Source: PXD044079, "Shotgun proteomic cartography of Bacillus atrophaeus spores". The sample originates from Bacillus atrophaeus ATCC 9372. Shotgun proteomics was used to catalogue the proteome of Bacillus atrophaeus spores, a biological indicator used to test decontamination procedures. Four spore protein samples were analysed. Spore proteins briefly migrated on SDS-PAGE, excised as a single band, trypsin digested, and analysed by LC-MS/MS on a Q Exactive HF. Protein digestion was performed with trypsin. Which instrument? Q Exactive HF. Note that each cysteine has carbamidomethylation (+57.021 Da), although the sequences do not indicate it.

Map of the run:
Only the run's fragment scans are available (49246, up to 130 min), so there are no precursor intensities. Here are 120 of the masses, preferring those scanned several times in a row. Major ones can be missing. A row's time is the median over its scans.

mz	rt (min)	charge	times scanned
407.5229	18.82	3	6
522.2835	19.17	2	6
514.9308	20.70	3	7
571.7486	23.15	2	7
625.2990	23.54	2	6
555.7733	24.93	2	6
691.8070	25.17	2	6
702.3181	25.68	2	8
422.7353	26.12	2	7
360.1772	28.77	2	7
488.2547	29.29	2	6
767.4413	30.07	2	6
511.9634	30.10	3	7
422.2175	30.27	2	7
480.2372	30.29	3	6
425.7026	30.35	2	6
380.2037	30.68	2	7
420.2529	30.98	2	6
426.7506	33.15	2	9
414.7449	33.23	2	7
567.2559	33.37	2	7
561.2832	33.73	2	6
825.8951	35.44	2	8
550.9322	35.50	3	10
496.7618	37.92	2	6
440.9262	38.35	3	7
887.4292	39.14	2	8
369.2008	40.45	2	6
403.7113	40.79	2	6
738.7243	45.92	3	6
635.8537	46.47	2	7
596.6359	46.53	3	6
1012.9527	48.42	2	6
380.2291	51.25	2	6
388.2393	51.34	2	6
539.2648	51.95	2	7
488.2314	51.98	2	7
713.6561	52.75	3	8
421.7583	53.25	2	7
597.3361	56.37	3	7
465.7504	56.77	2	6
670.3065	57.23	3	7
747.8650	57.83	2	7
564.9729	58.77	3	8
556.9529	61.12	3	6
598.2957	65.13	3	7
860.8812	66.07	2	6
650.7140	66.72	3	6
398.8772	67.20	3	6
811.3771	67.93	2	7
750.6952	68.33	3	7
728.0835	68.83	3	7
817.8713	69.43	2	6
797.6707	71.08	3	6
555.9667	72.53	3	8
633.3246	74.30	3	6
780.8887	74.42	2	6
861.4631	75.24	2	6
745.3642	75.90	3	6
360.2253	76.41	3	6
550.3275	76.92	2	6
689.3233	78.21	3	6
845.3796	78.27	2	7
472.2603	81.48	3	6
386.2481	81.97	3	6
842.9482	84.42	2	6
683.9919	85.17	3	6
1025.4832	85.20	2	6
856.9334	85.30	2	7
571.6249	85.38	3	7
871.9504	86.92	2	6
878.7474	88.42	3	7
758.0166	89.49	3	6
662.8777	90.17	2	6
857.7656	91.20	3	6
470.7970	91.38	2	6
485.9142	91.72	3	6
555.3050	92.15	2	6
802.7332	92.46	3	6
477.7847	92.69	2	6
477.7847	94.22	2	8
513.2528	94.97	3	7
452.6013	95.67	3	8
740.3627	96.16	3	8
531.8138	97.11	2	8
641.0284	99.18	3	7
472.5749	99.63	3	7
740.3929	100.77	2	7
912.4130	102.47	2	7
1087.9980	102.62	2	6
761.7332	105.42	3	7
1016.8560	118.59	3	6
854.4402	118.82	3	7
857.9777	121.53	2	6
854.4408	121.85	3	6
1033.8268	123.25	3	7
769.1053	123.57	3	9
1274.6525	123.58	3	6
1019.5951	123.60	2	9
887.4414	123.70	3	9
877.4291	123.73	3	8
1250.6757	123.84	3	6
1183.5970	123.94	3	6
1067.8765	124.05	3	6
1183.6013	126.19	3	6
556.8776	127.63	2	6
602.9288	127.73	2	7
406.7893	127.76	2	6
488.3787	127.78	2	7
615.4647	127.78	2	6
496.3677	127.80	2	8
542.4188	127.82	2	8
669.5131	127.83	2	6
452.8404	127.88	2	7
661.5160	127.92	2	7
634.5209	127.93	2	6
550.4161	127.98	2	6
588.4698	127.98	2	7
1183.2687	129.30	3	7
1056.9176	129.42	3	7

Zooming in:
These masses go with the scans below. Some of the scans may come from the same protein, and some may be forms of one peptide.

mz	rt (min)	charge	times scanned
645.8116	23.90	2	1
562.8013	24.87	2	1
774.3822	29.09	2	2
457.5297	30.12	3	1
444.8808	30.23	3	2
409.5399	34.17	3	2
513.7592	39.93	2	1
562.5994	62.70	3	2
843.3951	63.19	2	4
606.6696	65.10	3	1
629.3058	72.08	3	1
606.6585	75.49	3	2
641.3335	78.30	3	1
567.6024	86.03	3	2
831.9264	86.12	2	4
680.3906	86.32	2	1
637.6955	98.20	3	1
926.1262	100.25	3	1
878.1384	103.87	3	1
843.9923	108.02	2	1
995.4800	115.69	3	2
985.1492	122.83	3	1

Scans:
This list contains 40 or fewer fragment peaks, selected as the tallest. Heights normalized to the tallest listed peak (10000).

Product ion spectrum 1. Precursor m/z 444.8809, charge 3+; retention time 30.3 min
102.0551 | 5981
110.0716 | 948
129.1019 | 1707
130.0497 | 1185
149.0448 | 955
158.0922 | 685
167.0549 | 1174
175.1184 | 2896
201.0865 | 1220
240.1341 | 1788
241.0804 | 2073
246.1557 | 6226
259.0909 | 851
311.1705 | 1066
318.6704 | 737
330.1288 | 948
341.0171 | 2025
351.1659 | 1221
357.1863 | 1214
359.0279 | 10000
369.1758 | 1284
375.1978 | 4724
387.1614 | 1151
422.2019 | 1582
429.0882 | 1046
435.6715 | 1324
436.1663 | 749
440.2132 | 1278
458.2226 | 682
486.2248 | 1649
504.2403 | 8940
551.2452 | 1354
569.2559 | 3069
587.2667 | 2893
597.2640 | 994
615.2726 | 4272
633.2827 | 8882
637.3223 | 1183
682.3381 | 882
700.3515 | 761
Potential peptides:
#1 EKAEEIEEEAR (99%)
Peak identities: {"504.2403": "y4", "633.2827": "y5", "246.1557": "y2", "102.0551": "a1", "375.1978": "y3", "615.2726": "y5-H2O", "569.2559": "b5-H2O", "175.1184": "y1", "587.2667": "b5", "241.0804": "internal EE-H2O", "240.1341": "b2-H2O", "486.2248": "y4-H2O", "440.2132": "b4-H2O", "201.0865": "internal AE", "357.1863": "y3-H2O", "311.1705": "b3-H2O", "330.1288": "internal AEE", "682.3381": "b6-H2O", "259.0909": "internal EE", "700.3515": "b6", "158.0922": "y1-NH3", "458.2226": "b4"}

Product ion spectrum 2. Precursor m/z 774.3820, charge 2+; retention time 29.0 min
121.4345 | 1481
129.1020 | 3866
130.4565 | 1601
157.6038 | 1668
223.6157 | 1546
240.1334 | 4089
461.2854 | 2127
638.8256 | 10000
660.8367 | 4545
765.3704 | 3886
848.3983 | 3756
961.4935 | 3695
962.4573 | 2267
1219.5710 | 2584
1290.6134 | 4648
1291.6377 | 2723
Potential peptides:
#1 EKAEEIEEEARSK (90%)
Peak identities: {"1290.6134": "y11", "240.1334": "b2-H2O", "765.3704": "p-H2O++", "129.1020": "y1-H2O", "848.3983": "y7", "961.4935": "y8", "1219.5710": "y10", "461.2854": "y4"}

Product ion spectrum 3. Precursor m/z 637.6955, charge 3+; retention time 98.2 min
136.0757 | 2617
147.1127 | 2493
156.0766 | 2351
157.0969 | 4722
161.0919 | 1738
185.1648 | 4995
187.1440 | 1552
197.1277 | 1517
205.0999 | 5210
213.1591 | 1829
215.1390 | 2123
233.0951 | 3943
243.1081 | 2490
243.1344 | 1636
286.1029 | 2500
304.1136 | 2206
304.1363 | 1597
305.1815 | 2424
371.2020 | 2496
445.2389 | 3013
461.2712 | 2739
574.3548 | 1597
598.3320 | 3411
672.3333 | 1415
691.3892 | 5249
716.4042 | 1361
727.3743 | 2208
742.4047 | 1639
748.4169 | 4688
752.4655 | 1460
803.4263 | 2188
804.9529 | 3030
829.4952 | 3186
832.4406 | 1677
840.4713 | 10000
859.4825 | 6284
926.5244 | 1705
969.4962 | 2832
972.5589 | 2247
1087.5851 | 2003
Potential peptides:
#1 VLNNKFLIELENLKSH (99%)
Peak identities: {"840.4713": "y7", "185.1648": "a2", "598.3320": "y5", "829.4952": "b7", "969.4962": "y8", "371.2020": "y3", "243.1081": "y2", "156.0766": "y1", "727.3743": "y6", "213.1591": "b2", "716.4042": "b6"}
Probable second peptide in the scan: TSDLGDLIGVTGK (2+, m/z 638.34): y1 147.1127, b3 304.1136, y3 305.1815, y5 461.2712, y6 574.3548, y9 859.4825

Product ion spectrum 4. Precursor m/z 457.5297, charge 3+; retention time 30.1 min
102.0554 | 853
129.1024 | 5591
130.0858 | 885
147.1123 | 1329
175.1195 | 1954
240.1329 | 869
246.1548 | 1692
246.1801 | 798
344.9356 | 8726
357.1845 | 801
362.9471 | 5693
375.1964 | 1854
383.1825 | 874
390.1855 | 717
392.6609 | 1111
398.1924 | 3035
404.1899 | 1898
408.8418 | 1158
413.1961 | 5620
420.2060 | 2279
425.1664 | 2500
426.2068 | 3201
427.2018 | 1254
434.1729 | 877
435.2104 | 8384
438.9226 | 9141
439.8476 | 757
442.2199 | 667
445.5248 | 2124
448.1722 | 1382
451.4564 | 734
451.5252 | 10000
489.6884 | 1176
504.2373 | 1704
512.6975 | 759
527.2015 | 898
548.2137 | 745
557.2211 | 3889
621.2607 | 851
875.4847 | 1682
Compared with scan 1, the neutral mass is about 37.95 Da heavier. Shared peaks include that scan's y1, y2, y3 and y4.
Potential peptides:
#1 EKAEEIEEEAR with a calcium ion in place of two protons (+37.947 Da); the site is not settled (90%)
Peak identities: {"451.5252": "p-H2O+++", "557.2211": "y9++", "425.1664": "b7-H2O++", "175.1195": "y1", "375.1964": "y3", "504.2373": "y4", "246.1548": "y2", "448.1722": "y7-H2O++", "489.6884": "b8-H2O++", "392.6609": "y6++", "434.1729": "b7++", "240.1329": "b2-H2O", "102.0554": "a1", "621.2607": "y10++", "357.1845": "y3-H2O", "512.6975": "y8-H2O++", "548.2137": "y9-H2O++"}

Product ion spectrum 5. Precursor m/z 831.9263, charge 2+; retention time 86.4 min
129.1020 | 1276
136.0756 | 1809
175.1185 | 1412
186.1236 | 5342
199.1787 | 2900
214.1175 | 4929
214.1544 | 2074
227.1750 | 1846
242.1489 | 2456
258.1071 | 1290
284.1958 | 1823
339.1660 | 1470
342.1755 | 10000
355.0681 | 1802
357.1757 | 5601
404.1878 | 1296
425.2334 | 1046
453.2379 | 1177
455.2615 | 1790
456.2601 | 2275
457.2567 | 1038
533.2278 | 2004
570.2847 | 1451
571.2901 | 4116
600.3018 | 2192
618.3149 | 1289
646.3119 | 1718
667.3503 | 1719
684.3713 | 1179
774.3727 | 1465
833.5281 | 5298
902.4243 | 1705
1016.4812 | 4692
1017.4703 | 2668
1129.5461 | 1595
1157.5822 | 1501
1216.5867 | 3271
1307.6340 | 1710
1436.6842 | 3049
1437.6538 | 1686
Potential peptides:
#1 LLGYSINQQIENDR (99%)
Peak identities: {"357.1757": "internal IEN", "1016.4812": "y8", "1216.5867": "y10", "1436.6842": "y12", "199.1787": "a2", "533.2278": "y4", "227.1750": "b2", "284.1958": "b3", "136.0756": "immonium Y", "646.3119": "y5", "902.4243": "y7", "1129.5461": "y9", "339.1660": "internal IEN-H2O", "774.3727": "y6", "175.1185": "y1", "404.1878": "y3"}

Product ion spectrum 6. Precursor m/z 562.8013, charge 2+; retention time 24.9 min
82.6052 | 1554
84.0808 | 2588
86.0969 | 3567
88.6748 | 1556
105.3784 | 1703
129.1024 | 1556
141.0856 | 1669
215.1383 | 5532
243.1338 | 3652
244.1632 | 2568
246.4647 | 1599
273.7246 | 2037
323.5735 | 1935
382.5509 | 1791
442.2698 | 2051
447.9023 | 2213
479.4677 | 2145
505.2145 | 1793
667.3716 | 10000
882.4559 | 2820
Potential peptides:
#1 LESQPQPTPK (90%)
Peak identities: {"667.3716": "y6", "215.1383": "a2", "243.1338": "b2", "86.0969": "immonium L/I", "882.4559": "y8", "84.0808": "immonium K-NH3", "244.1632": "y2", "442.2698": "y4", "129.1024": "y1-H2O"}

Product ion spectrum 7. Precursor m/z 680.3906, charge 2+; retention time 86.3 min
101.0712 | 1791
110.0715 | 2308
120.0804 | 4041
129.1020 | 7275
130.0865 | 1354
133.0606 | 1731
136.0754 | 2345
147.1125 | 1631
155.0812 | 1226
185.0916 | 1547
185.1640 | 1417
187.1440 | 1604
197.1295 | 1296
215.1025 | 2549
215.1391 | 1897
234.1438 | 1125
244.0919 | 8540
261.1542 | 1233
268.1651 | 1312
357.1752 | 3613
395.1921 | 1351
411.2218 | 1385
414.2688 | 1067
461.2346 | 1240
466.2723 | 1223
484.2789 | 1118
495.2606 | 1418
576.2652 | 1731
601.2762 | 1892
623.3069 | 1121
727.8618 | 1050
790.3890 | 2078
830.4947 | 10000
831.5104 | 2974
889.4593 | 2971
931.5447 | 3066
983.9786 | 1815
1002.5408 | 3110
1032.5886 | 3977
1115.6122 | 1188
Potential peptides:
#1 VDITTPSVTVISK (99%)
Peak identities: {"830.4947": "y8", "129.1020": "y1-H2O", "1032.5886": "y10", "931.5447": "y9", "215.1025": "b2", "147.1125": "y1", "411.2218": "b4-H2O", "130.0865": "y1-NH3", "466.2723": "y9++", "234.1438": "y2"}

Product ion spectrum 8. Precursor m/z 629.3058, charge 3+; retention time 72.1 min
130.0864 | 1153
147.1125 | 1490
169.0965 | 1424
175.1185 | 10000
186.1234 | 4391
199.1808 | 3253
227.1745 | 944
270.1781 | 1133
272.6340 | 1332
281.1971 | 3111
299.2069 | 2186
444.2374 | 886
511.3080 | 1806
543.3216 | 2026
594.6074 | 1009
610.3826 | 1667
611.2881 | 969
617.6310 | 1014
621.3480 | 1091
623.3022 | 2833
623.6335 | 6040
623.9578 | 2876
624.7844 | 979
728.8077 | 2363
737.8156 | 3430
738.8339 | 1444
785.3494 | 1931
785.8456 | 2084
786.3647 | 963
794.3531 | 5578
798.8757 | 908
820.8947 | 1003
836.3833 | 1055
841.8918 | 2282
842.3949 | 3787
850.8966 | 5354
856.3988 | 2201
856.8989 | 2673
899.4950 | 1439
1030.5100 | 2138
Potential peptides: unassigned

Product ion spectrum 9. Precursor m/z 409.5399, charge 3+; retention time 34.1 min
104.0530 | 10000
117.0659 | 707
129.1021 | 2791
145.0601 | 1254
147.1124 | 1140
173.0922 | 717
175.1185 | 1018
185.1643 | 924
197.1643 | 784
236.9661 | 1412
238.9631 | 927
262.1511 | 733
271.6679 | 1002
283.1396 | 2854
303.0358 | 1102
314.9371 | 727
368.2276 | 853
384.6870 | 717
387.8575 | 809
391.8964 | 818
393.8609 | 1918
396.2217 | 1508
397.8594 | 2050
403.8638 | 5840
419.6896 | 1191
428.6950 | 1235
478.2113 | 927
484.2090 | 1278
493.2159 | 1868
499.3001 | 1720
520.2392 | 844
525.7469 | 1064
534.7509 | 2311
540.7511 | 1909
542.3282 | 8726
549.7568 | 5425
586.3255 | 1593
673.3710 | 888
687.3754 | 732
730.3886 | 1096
Potential peptides:
#1 KLESAGVIESR plus a calcium ion in place of two protons (+37.947 Da), site not determined (90%)
Peak identities: {"403.8638": "p-NH3+++", "549.7568": "y10++", "540.7511": "y10-H2O++", "493.2159": "y9++", "484.2090": "y9-H2O++", "428.6950": "y8++", "419.6896": "y8-H2O++", "175.1185": "y1", "262.1511": "y2"}

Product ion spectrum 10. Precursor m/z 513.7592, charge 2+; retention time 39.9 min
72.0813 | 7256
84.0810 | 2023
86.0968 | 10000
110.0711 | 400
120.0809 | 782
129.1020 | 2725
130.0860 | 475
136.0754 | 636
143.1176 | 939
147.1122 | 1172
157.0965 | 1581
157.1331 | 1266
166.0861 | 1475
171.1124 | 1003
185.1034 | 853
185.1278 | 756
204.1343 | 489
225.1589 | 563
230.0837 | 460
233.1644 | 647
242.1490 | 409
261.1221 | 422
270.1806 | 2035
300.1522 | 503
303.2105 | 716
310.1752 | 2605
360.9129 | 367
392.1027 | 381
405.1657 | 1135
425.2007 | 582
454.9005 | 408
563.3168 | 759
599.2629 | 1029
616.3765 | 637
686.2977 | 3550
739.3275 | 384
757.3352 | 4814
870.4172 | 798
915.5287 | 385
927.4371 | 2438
Potential peptides:
#1 VGLASSSDYK (99%)
Peak identities: {"86.0968": "immonium L/I", "72.0813": "immonium V", "757.3352": "y7", "686.2977": "y6", "129.1020": "a2", "310.1752": "y2", "927.4371": "y9", "270.1806": "b3", "84.0810": "immonium K-NH3", "157.0965": "b2", "157.1331": "internal LA-CO", "147.1122": "y1", "599.2629": "y5", "171.1124": "internal GL", "143.1176": "internal GL-CO", "870.4172": "y8", "185.1278": "internal LA", "136.0754": "immonium Y", "425.2007": "y3", "130.0860": "y1-NH3", "242.1490": "internal GLA", "739.3275": "y7-H2O"}

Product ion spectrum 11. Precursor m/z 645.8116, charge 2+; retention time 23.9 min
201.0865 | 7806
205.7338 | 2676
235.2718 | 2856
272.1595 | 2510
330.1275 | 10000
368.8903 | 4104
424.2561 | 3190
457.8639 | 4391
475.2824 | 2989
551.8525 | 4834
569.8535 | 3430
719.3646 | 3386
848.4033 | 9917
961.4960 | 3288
Potential peptides:
#1 AEEIEEEARSK (90%)
Peak identities: {"330.1275": "b3", "848.4033": "y7", "201.0865": "b2", "719.3646": "y6", "961.4960": "y8"}

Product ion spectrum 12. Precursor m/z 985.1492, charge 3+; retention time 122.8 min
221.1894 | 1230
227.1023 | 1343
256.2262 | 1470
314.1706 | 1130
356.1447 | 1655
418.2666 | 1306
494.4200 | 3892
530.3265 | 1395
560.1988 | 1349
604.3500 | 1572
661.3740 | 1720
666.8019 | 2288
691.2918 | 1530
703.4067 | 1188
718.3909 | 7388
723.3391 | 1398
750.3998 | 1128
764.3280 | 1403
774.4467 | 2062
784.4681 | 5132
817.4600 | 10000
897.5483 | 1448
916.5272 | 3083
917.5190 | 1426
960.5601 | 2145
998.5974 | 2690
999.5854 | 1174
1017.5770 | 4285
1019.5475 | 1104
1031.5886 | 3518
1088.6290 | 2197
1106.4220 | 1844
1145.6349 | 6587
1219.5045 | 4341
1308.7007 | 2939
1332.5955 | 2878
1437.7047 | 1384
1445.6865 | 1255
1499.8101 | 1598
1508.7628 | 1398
Potential peptides:
#1 LQDQFEDDDLILAEYGATVVGMEILR (90%)
Peak identities: {"817.4600": "y7", "718.3909": "y6", "1145.6349": "y11", "1219.5045": "b10", "1017.5770": "y9", "916.5272": "y8", "1308.7007": "y12", "1332.5955": "b11", "1088.6290": "y10", "1106.4220": "b9", "661.3740": "y5", "1508.7628": "y14", "530.3265": "y4", "1445.6865": "b12", "999.5854": "y9-H2O", "314.1706": "internal LAE"}

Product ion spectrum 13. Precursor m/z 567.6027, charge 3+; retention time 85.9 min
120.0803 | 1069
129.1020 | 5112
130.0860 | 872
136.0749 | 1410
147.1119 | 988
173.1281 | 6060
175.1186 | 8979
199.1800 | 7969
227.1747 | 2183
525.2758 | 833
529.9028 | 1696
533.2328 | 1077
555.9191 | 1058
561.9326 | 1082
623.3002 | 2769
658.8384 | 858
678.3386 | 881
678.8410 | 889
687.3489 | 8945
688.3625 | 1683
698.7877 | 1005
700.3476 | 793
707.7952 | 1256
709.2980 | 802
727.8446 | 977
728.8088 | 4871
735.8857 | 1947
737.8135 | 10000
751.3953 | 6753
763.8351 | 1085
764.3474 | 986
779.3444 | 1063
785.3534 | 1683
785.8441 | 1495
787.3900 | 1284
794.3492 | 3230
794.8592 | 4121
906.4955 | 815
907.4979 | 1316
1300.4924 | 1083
Potential peptides: no confident match

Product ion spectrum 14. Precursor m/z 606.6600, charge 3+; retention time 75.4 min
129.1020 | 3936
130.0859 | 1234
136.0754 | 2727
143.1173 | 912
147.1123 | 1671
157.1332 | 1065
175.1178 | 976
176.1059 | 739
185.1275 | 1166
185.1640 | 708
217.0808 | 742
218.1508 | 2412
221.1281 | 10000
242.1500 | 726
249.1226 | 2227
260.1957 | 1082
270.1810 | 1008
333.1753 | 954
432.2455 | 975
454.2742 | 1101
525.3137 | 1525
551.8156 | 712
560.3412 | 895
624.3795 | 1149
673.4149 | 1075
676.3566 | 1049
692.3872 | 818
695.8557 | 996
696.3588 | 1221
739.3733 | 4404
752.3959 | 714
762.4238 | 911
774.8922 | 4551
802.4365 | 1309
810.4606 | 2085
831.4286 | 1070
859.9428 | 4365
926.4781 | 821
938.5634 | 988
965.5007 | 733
Potential peptides:
#1 VGLASSSDYKWVAGHLK (90%)
Peak identities: {"774.8922": "y14++", "739.3733": "y13++", "859.9428": "y16++", "129.1020": "a2", "136.0754": "immonium Y", "810.4606": "y7", "147.1123": "y1", "525.3137": "y5", "130.0859": "y1-NH3", "696.3588": "y12++ isotope", "185.1275": "internal LA", "624.3795": "y6", "454.2742": "y4", "260.1957": "y2", "831.4286": "y15++", "157.1332": "internal LA-CO", "270.1810": "b3", "695.8557": "y12++", "938.5634": "y8", "242.1500": "internal GLA"}

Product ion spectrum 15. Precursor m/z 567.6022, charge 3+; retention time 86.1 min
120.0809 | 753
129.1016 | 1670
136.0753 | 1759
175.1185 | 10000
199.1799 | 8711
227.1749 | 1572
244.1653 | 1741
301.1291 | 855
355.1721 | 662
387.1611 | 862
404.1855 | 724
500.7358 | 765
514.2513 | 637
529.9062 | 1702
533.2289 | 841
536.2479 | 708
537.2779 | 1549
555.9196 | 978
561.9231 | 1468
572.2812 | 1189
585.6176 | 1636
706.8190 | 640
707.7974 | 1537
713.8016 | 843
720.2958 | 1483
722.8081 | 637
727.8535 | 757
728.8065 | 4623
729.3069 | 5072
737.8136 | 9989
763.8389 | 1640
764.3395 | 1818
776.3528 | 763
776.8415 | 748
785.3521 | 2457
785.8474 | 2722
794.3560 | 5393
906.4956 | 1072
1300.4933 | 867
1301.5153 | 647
Potential peptides:
#1 LLGYSINQQIENDR with a calcium ion in place of two protons (+37.947 Da) (unlocalised) (35%)
#2 something else (65%)
Peak identities: {"175.1185": "y1", "737.8136": "y12++", "199.1799": "a2", "794.3560": "y13++", "729.3069": "y12-NH3++", "728.8065": "y12-H2O++", "785.8474": "y13-NH3++", "785.3521": "y13-H2O++", "136.0753": "immonium Y", "529.9062": "y13+++", "227.1749": "b2", "561.9231": "p-NH3+++", "387.1611": "y3-NH3", "404.1855": "y3"}

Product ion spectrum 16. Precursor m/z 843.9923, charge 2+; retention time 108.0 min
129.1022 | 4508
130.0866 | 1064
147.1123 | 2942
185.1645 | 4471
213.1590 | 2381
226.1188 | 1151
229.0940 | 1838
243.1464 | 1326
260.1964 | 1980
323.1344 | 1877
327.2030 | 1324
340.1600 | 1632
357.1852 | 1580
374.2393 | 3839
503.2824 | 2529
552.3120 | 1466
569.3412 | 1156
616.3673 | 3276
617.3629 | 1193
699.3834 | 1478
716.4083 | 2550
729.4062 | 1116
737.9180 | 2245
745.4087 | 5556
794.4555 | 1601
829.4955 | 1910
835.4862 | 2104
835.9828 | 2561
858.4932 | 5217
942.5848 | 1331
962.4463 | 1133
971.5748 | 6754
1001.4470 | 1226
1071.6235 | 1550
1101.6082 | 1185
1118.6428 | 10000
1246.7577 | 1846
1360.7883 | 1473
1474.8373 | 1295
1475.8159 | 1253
Compared with scan 3, this peptide measures about 224.09 Da lighter. Recurring here: scan 3's b2, b6 and b7. Moved by the same mass: scan 3's y3 to 147.1123 (y1 here), y5 to 374.2393 (y3 here), y6 to 503.2824 (y4 here), y7 to 616.3673 (y5 here), y8 to 745.4087 (y6 here).
Potential peptides:
#1 VLNNKFLIELENLK (99%)
Peak identities: {"1118.6428": "y9", "971.5748": "y8", "745.4087": "y6", "858.4932": "y7", "129.1022": "y1-H2O", "185.1645": "a2", "374.2393": "y3", "616.3673": "y5", "147.1123": "y1", "835.9828": "p-NH3++ isotope", "716.4083": "b6", "503.2824": "y4", "213.1590": "b2", "737.9180": "y12++", "835.4862": "p-NH3++", "260.1964": "y2", "829.4955": "b7", "1246.7577": "y10", "229.0940": "internal NN", "794.4555": "y13++", "357.1852": "internal NNK", "1071.6235": "b9", "699.3834": "b6-NH3", "1360.7883": "y11", "552.3120": "b5-NH3", "942.5848": "b8", "243.1464": "internal NK", "327.2030": "b3", "1474.8373": "y12", "1101.6082": "y9-NH3", "569.3412": "b5", "729.4062": "y12-NH3++", "130.0866": "y1-NH3"}

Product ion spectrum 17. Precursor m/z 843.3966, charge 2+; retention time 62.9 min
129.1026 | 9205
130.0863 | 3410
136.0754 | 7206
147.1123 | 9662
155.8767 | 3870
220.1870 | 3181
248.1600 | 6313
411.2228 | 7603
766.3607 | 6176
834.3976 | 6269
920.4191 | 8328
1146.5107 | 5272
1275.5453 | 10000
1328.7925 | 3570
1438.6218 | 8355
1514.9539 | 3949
Potential peptides:
#1 MLEDRQFPEEYTK (90%)
Peak identities: {"1275.5453": "b10", "147.1123": "y1", "129.1026": "y1-H2O", "1438.6218": "b11", "920.4191": "b7", "411.2228": "y3", "136.0754": "immonium Y", "248.1600": "y2", "834.3976": "p-H2O++", "766.3607": "y6", "1146.5107": "b9", "130.0863": "y1-NH3"}

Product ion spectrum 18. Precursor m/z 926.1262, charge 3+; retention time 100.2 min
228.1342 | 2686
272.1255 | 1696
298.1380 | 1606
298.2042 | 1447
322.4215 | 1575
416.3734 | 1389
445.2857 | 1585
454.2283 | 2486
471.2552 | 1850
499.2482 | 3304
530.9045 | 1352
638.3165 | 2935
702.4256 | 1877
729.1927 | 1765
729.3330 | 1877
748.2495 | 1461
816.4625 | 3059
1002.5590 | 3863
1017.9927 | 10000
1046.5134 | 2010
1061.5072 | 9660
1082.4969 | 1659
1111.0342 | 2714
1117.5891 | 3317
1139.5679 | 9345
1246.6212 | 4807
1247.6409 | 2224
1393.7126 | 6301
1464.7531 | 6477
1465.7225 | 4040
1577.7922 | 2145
Potential peptides:
#1 AAENLGVSPAECIAFEDSVNGSIAAKR (99%)
Peak identities: {"1017.9927": "y19++", "1061.5072": "y20++", "1139.5679": "y22++", "1464.7531": "y14", "1393.7126": "y13", "1246.6212": "y12", "1002.5590": "y10", "1117.5891": "y11", "499.2482": "b5", "816.4625": "y8", "638.3165": "b7-NH3", "1111.0342": "y21++", "228.1342": "internal NL", "1577.7922": "y15", "702.4256": "y7", "471.2552": "a5", "272.1255": "b3", "298.1380": "internal PAE", "445.2857": "y4"}

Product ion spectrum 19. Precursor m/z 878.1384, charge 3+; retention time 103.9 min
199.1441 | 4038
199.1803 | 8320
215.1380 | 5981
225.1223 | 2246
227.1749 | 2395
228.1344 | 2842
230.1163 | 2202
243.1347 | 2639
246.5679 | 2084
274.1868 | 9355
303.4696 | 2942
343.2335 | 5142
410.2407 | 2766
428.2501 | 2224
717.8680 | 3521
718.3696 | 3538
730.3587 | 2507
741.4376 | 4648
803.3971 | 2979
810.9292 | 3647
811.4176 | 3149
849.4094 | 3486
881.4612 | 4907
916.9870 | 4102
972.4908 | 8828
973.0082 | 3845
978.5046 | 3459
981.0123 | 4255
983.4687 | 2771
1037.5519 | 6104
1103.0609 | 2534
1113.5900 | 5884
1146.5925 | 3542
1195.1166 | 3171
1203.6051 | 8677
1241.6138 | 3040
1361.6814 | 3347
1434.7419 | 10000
Potential peptides:
#1 IINSMLQAAAGKPVNFKEMAETLR (90%)
Peak identities: {"1434.7419": "y12", "972.4908": "y18-NH3++", "1203.6051": "y22++", "199.1803": "a2", "1037.5519": "y19++", "215.1380": "internal TL", "1113.5900": "b21-H2O++", "881.4612": "y16++", "981.0123": "y18++", "916.9870": "y17++", "1146.5925": "y21++", "718.3696": "y12++ isotope", "717.8680": "y12++", "849.4094": "y7", "1195.1166": "y22-NH3++", "228.1344": "internal IN", "410.2407": "b4-H2O", "1103.0609": "y20++", "227.1749": "b2", "428.2501": "b4"}

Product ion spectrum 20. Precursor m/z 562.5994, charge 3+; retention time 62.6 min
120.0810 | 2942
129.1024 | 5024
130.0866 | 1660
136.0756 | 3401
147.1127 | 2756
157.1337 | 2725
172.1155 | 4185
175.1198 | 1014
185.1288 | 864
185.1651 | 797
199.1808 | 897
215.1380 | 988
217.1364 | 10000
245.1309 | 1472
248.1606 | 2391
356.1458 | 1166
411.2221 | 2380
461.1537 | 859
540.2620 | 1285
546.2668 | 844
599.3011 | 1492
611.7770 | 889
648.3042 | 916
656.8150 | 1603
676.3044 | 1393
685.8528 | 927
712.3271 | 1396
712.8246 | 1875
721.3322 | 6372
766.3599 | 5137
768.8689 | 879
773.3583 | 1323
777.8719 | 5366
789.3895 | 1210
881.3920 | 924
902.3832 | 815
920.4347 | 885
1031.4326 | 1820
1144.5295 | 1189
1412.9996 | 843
The same neutral mass as scan 17, in a different charge state and at about the same time. Recurring here: scan 17's b7, y1, y2, y3 and y6.
Potential peptides:
#1 MLEDRQFPEEYTK (99%)
Peak identities: {"217.1364": "a2", "721.3322": "y11++", "777.8719": "y12++", "766.3599": "y6", "129.1024": "y1-H2O", "136.0756": "immonium Y", "120.0810": "immonium F", "147.1127": "y1", "248.1606": "y2", "411.2221": "y3", "712.8246": "y11-NH3++", "130.0866": "y1-NH3", "656.8150": "y10++", "599.3011": "y9++", "245.1309": "b2", "712.3271": "y11-H2O++", "773.3583": "b6", "540.2620": "y4", "356.1458": "internal PEE", "648.3042": "y10-NH3++", "920.4347": "b7", "768.8689": "y12-H2O++"}

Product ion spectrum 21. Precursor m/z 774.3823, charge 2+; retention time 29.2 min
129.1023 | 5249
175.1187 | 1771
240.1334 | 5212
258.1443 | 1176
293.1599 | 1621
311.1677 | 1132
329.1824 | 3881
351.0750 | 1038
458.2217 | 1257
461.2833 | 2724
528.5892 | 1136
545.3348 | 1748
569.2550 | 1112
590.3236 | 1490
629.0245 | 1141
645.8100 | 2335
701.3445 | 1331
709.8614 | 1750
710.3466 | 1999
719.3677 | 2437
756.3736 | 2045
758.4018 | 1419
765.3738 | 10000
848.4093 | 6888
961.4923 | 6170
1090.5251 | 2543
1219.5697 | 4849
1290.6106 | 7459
Same precursor as scan 2 and at about the same time. The peaks in common include scan 2's y4, y7, y8, y10 and y11.
Potential peptides:
#1 EKAEEIEEEARSK (99%)
Peak identities: {"765.3738": "p-H2O++", "1290.6106": "y11", "848.4093": "y7", "961.4923": "y8", "129.1023": "y1-H2O", "240.1334": "b2-H2O", "1219.5697": "y10", "329.1824": "b3", "461.2833": "y4", "1090.5251": "y9", "719.3677": "y6", "645.8100": "y11++", "709.8614": "y12++", "590.3236": "y5", "701.3445": "y6-H2O", "458.2217": "b4", "258.1443": "b2", "311.1677": "b3-H2O", "569.2550": "b5-H2O"}

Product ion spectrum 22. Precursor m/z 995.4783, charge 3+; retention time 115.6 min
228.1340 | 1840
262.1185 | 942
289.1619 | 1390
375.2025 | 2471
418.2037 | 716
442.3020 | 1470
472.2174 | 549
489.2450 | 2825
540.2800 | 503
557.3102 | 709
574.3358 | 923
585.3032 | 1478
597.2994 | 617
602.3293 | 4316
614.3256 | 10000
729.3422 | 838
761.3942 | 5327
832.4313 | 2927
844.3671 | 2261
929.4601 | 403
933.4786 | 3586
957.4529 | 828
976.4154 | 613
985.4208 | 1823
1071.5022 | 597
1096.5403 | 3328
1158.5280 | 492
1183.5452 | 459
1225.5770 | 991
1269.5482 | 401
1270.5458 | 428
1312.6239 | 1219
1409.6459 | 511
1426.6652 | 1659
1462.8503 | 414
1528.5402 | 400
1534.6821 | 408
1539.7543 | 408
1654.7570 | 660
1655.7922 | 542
Potential peptides:
#1 NLFNIPETSSNLDINSEYTAFPVENR (99%)
Peak identities: {"614.3256": "y5", "761.3942": "y6", "602.3293": "b5", "933.4786": "y8", "1096.5403": "y9", "832.4313": "y7", "489.2450": "b4", "375.2025": "b3", "228.1340": "b2", "1426.6652": "y12", "585.3032": "b5-NH3", "289.1619": "y2", "1312.6239": "y11", "1225.5770": "y10", "262.1185": "internal FN", "574.3358": "a5", "418.2037": "y3", "1654.7570": "y14", "597.2994": "y5-NH3", "472.2174": "b4-NH3", "1655.7922": "b15-NH3", "1183.5452": "y21-NH3++", "1539.7543": "y13"}

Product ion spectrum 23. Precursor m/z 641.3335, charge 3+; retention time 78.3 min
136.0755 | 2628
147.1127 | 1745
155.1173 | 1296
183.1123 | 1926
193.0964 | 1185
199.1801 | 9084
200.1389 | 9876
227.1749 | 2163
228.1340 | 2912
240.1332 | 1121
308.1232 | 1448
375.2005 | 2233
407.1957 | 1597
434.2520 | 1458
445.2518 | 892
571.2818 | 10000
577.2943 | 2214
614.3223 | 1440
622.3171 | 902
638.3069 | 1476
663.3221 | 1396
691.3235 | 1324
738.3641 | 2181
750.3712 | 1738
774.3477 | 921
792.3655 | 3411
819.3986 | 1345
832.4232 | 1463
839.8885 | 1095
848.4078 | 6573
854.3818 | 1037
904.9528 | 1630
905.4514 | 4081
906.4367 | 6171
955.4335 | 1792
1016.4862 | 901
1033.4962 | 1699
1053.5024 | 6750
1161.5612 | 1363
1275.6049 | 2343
Against scan 5, this peptide measures about 259.14 Da heavier. The peaks in common include scan 5's b2. Moved by the same mass: scan 5's y1 to 434.2520 (y3 here), y3 to 663.3221 (y5 here), y4 to 792.3655 (y6 here), y5 to 905.4514 (y7 here), y6 to 1033.4962 (y8 here).
Potential peptides:
#1 LLGYSINQQIENDRMK (99%)
Peak identities: {"200.1389": "internal IN-CO", "199.1801": "a2", "848.4078": "y14++", "905.4514": "y7", "792.3655": "y6", "228.1340": "internal IN", "136.0755": "immonium Y", "1275.6049": "y10", "738.3641": "y12++", "227.1749": "b2", "147.1127": "y1", "1033.4962": "y8", "904.9528": "y15++", "638.3069": "y10++", "434.2520": "y3", "308.1232": "internal GYS", "663.3221": "y5", "1161.5612": "y9", "839.8885": "y14-NH3++", "774.3477": "y6-H2O", "1016.4862": "y8-NH3"}

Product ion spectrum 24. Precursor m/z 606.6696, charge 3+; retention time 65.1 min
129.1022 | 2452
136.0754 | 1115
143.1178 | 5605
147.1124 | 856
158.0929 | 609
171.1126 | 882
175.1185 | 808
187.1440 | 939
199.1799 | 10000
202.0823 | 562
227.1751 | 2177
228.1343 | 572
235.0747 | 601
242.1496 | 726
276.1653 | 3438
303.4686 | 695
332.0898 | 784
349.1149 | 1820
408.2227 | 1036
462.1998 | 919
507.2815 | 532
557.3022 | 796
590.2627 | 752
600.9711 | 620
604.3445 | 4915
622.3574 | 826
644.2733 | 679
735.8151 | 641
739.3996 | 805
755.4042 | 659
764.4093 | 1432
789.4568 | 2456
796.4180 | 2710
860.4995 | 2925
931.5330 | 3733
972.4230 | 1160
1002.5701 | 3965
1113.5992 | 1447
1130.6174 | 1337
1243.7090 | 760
Against scan 19, the neutral mass is about 814.41 Da lighter. The peaks in common include scan 19's b2. Moved by the same mass, divided by the ion's charge: scan 19's y21++ to 739.3996 (y14++ here), y22++ to 796.4180 (y15++ here).
Potential peptides:
#1 IINSM[Oxidation]LQAAAGKPVNFK (99%)
Peak identities: {"199.1799": "a2", "604.3445": "y5", "1002.5701": "y10", "931.5330": "y9", "860.4995": "y8", "796.4180": "y15++", "789.4568": "y7", "129.1022": "y1-H2O", "227.1751": "b2", "349.1149": "internal NSM[Oxidation]", "1113.5992": "y11-NH3", "1130.6174": "y11", "408.2227": "y3", "462.1998": "internal INSM[Oxidation]", "147.1124": "y1", "622.3574": "y12++", "739.3996": "y14++", "557.3022": "y11-NH3++", "1243.7090": "y12", "242.1496": "internal LQ", "235.0747": "internal SM[Oxidation]", "228.1343": "internal IN", "202.0823": "internal NS"}

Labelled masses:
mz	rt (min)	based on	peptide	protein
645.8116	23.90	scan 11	AEEIEEEARSK	codY
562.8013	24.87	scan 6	LESQPQPTPK	Flagellar motor switch protein FliN (A0ABN3Z8Y2)
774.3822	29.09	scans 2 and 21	EKAEEIEEEARSK	codY
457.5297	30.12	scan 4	EKAEEIEEEAR + a calcium ion in place of two protons (+37.947 Da) (site open)	codY
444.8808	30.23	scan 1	EKAEEIEEEAR	codY
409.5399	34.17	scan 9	KLESAGVIESR plus a calcium ion in place of two protons (+37.947 Da), site not determined	codY
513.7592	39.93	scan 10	VGLASSSDYK	Phosphoglycolate phosphatase (A0ABN3Z614)
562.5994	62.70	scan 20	MLEDRQFPEEYTK	codY
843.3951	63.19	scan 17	MLEDRQFPEEYTK	codY
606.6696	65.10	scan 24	IINSM[Oxidation]LQAAAGKPVNFK	codY
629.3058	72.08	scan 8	unassigned	-
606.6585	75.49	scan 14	VGLASSSDYKWVAGHLK	Phosphoglycolate phosphatase (A0ABN3Z614)
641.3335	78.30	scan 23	LLGYSINQQIENDRMK	codY
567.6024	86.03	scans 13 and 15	LLGYSINQQIENDR and a calcium ion in place of two protons (+37.947 Da), position not fixed by the fragments (only a guess)	codY, if the peptide is right
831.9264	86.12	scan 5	LLGYSINQQIENDR	codY
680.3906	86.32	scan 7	VDITTPSVTVISK	Flagellar motor switch protein FliN (A0ABN3Z8Y2)
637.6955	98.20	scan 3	VLNNKFLIELENLKSH	codY
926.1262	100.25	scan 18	AAENLGVSPAECIAFEDSVNGSIAAKR	Phosphoglycolate phosphatase (A0ABN3Z614)
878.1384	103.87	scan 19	IINSMLQAAAGKPVNFKEMAETLR	codY
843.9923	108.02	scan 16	VLNNKFLIELENLK	codY
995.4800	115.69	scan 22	NLFNIPETSSNLDINSEYTAFPVENR	codY
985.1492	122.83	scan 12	LQDQFEDDDLILAEYGATVVGMEILR	codY

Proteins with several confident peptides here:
- Scans 1, 2, 3, 4, 5, 9, 11, 12, 16, 17, 19, 20, 21, 22, 23 and 24: 13 peptides of Global transcriptional regulator CodY (codY, A0ABM5LW92). These scans cover residues 9-32, 48-63, 65-103, 131-169, 223-233 and 244-259 of its 259 residues. Scan 15 may belong here too.
- Scans 6 and 7: 2 peptides of Flagellar motor switch protein FliN (BATR1942_05960, A0ABN3Z8Y2). These scans cover residues 65-77 and 254-263 of its 379 residues.
- Scans 10, 14 and 18: 3 peptides of Phosphoglycolate phosphatase (BATR1942_02215, A0ABN3Z614). These scans cover residues 104-120 and 150-176 of its 220 residues.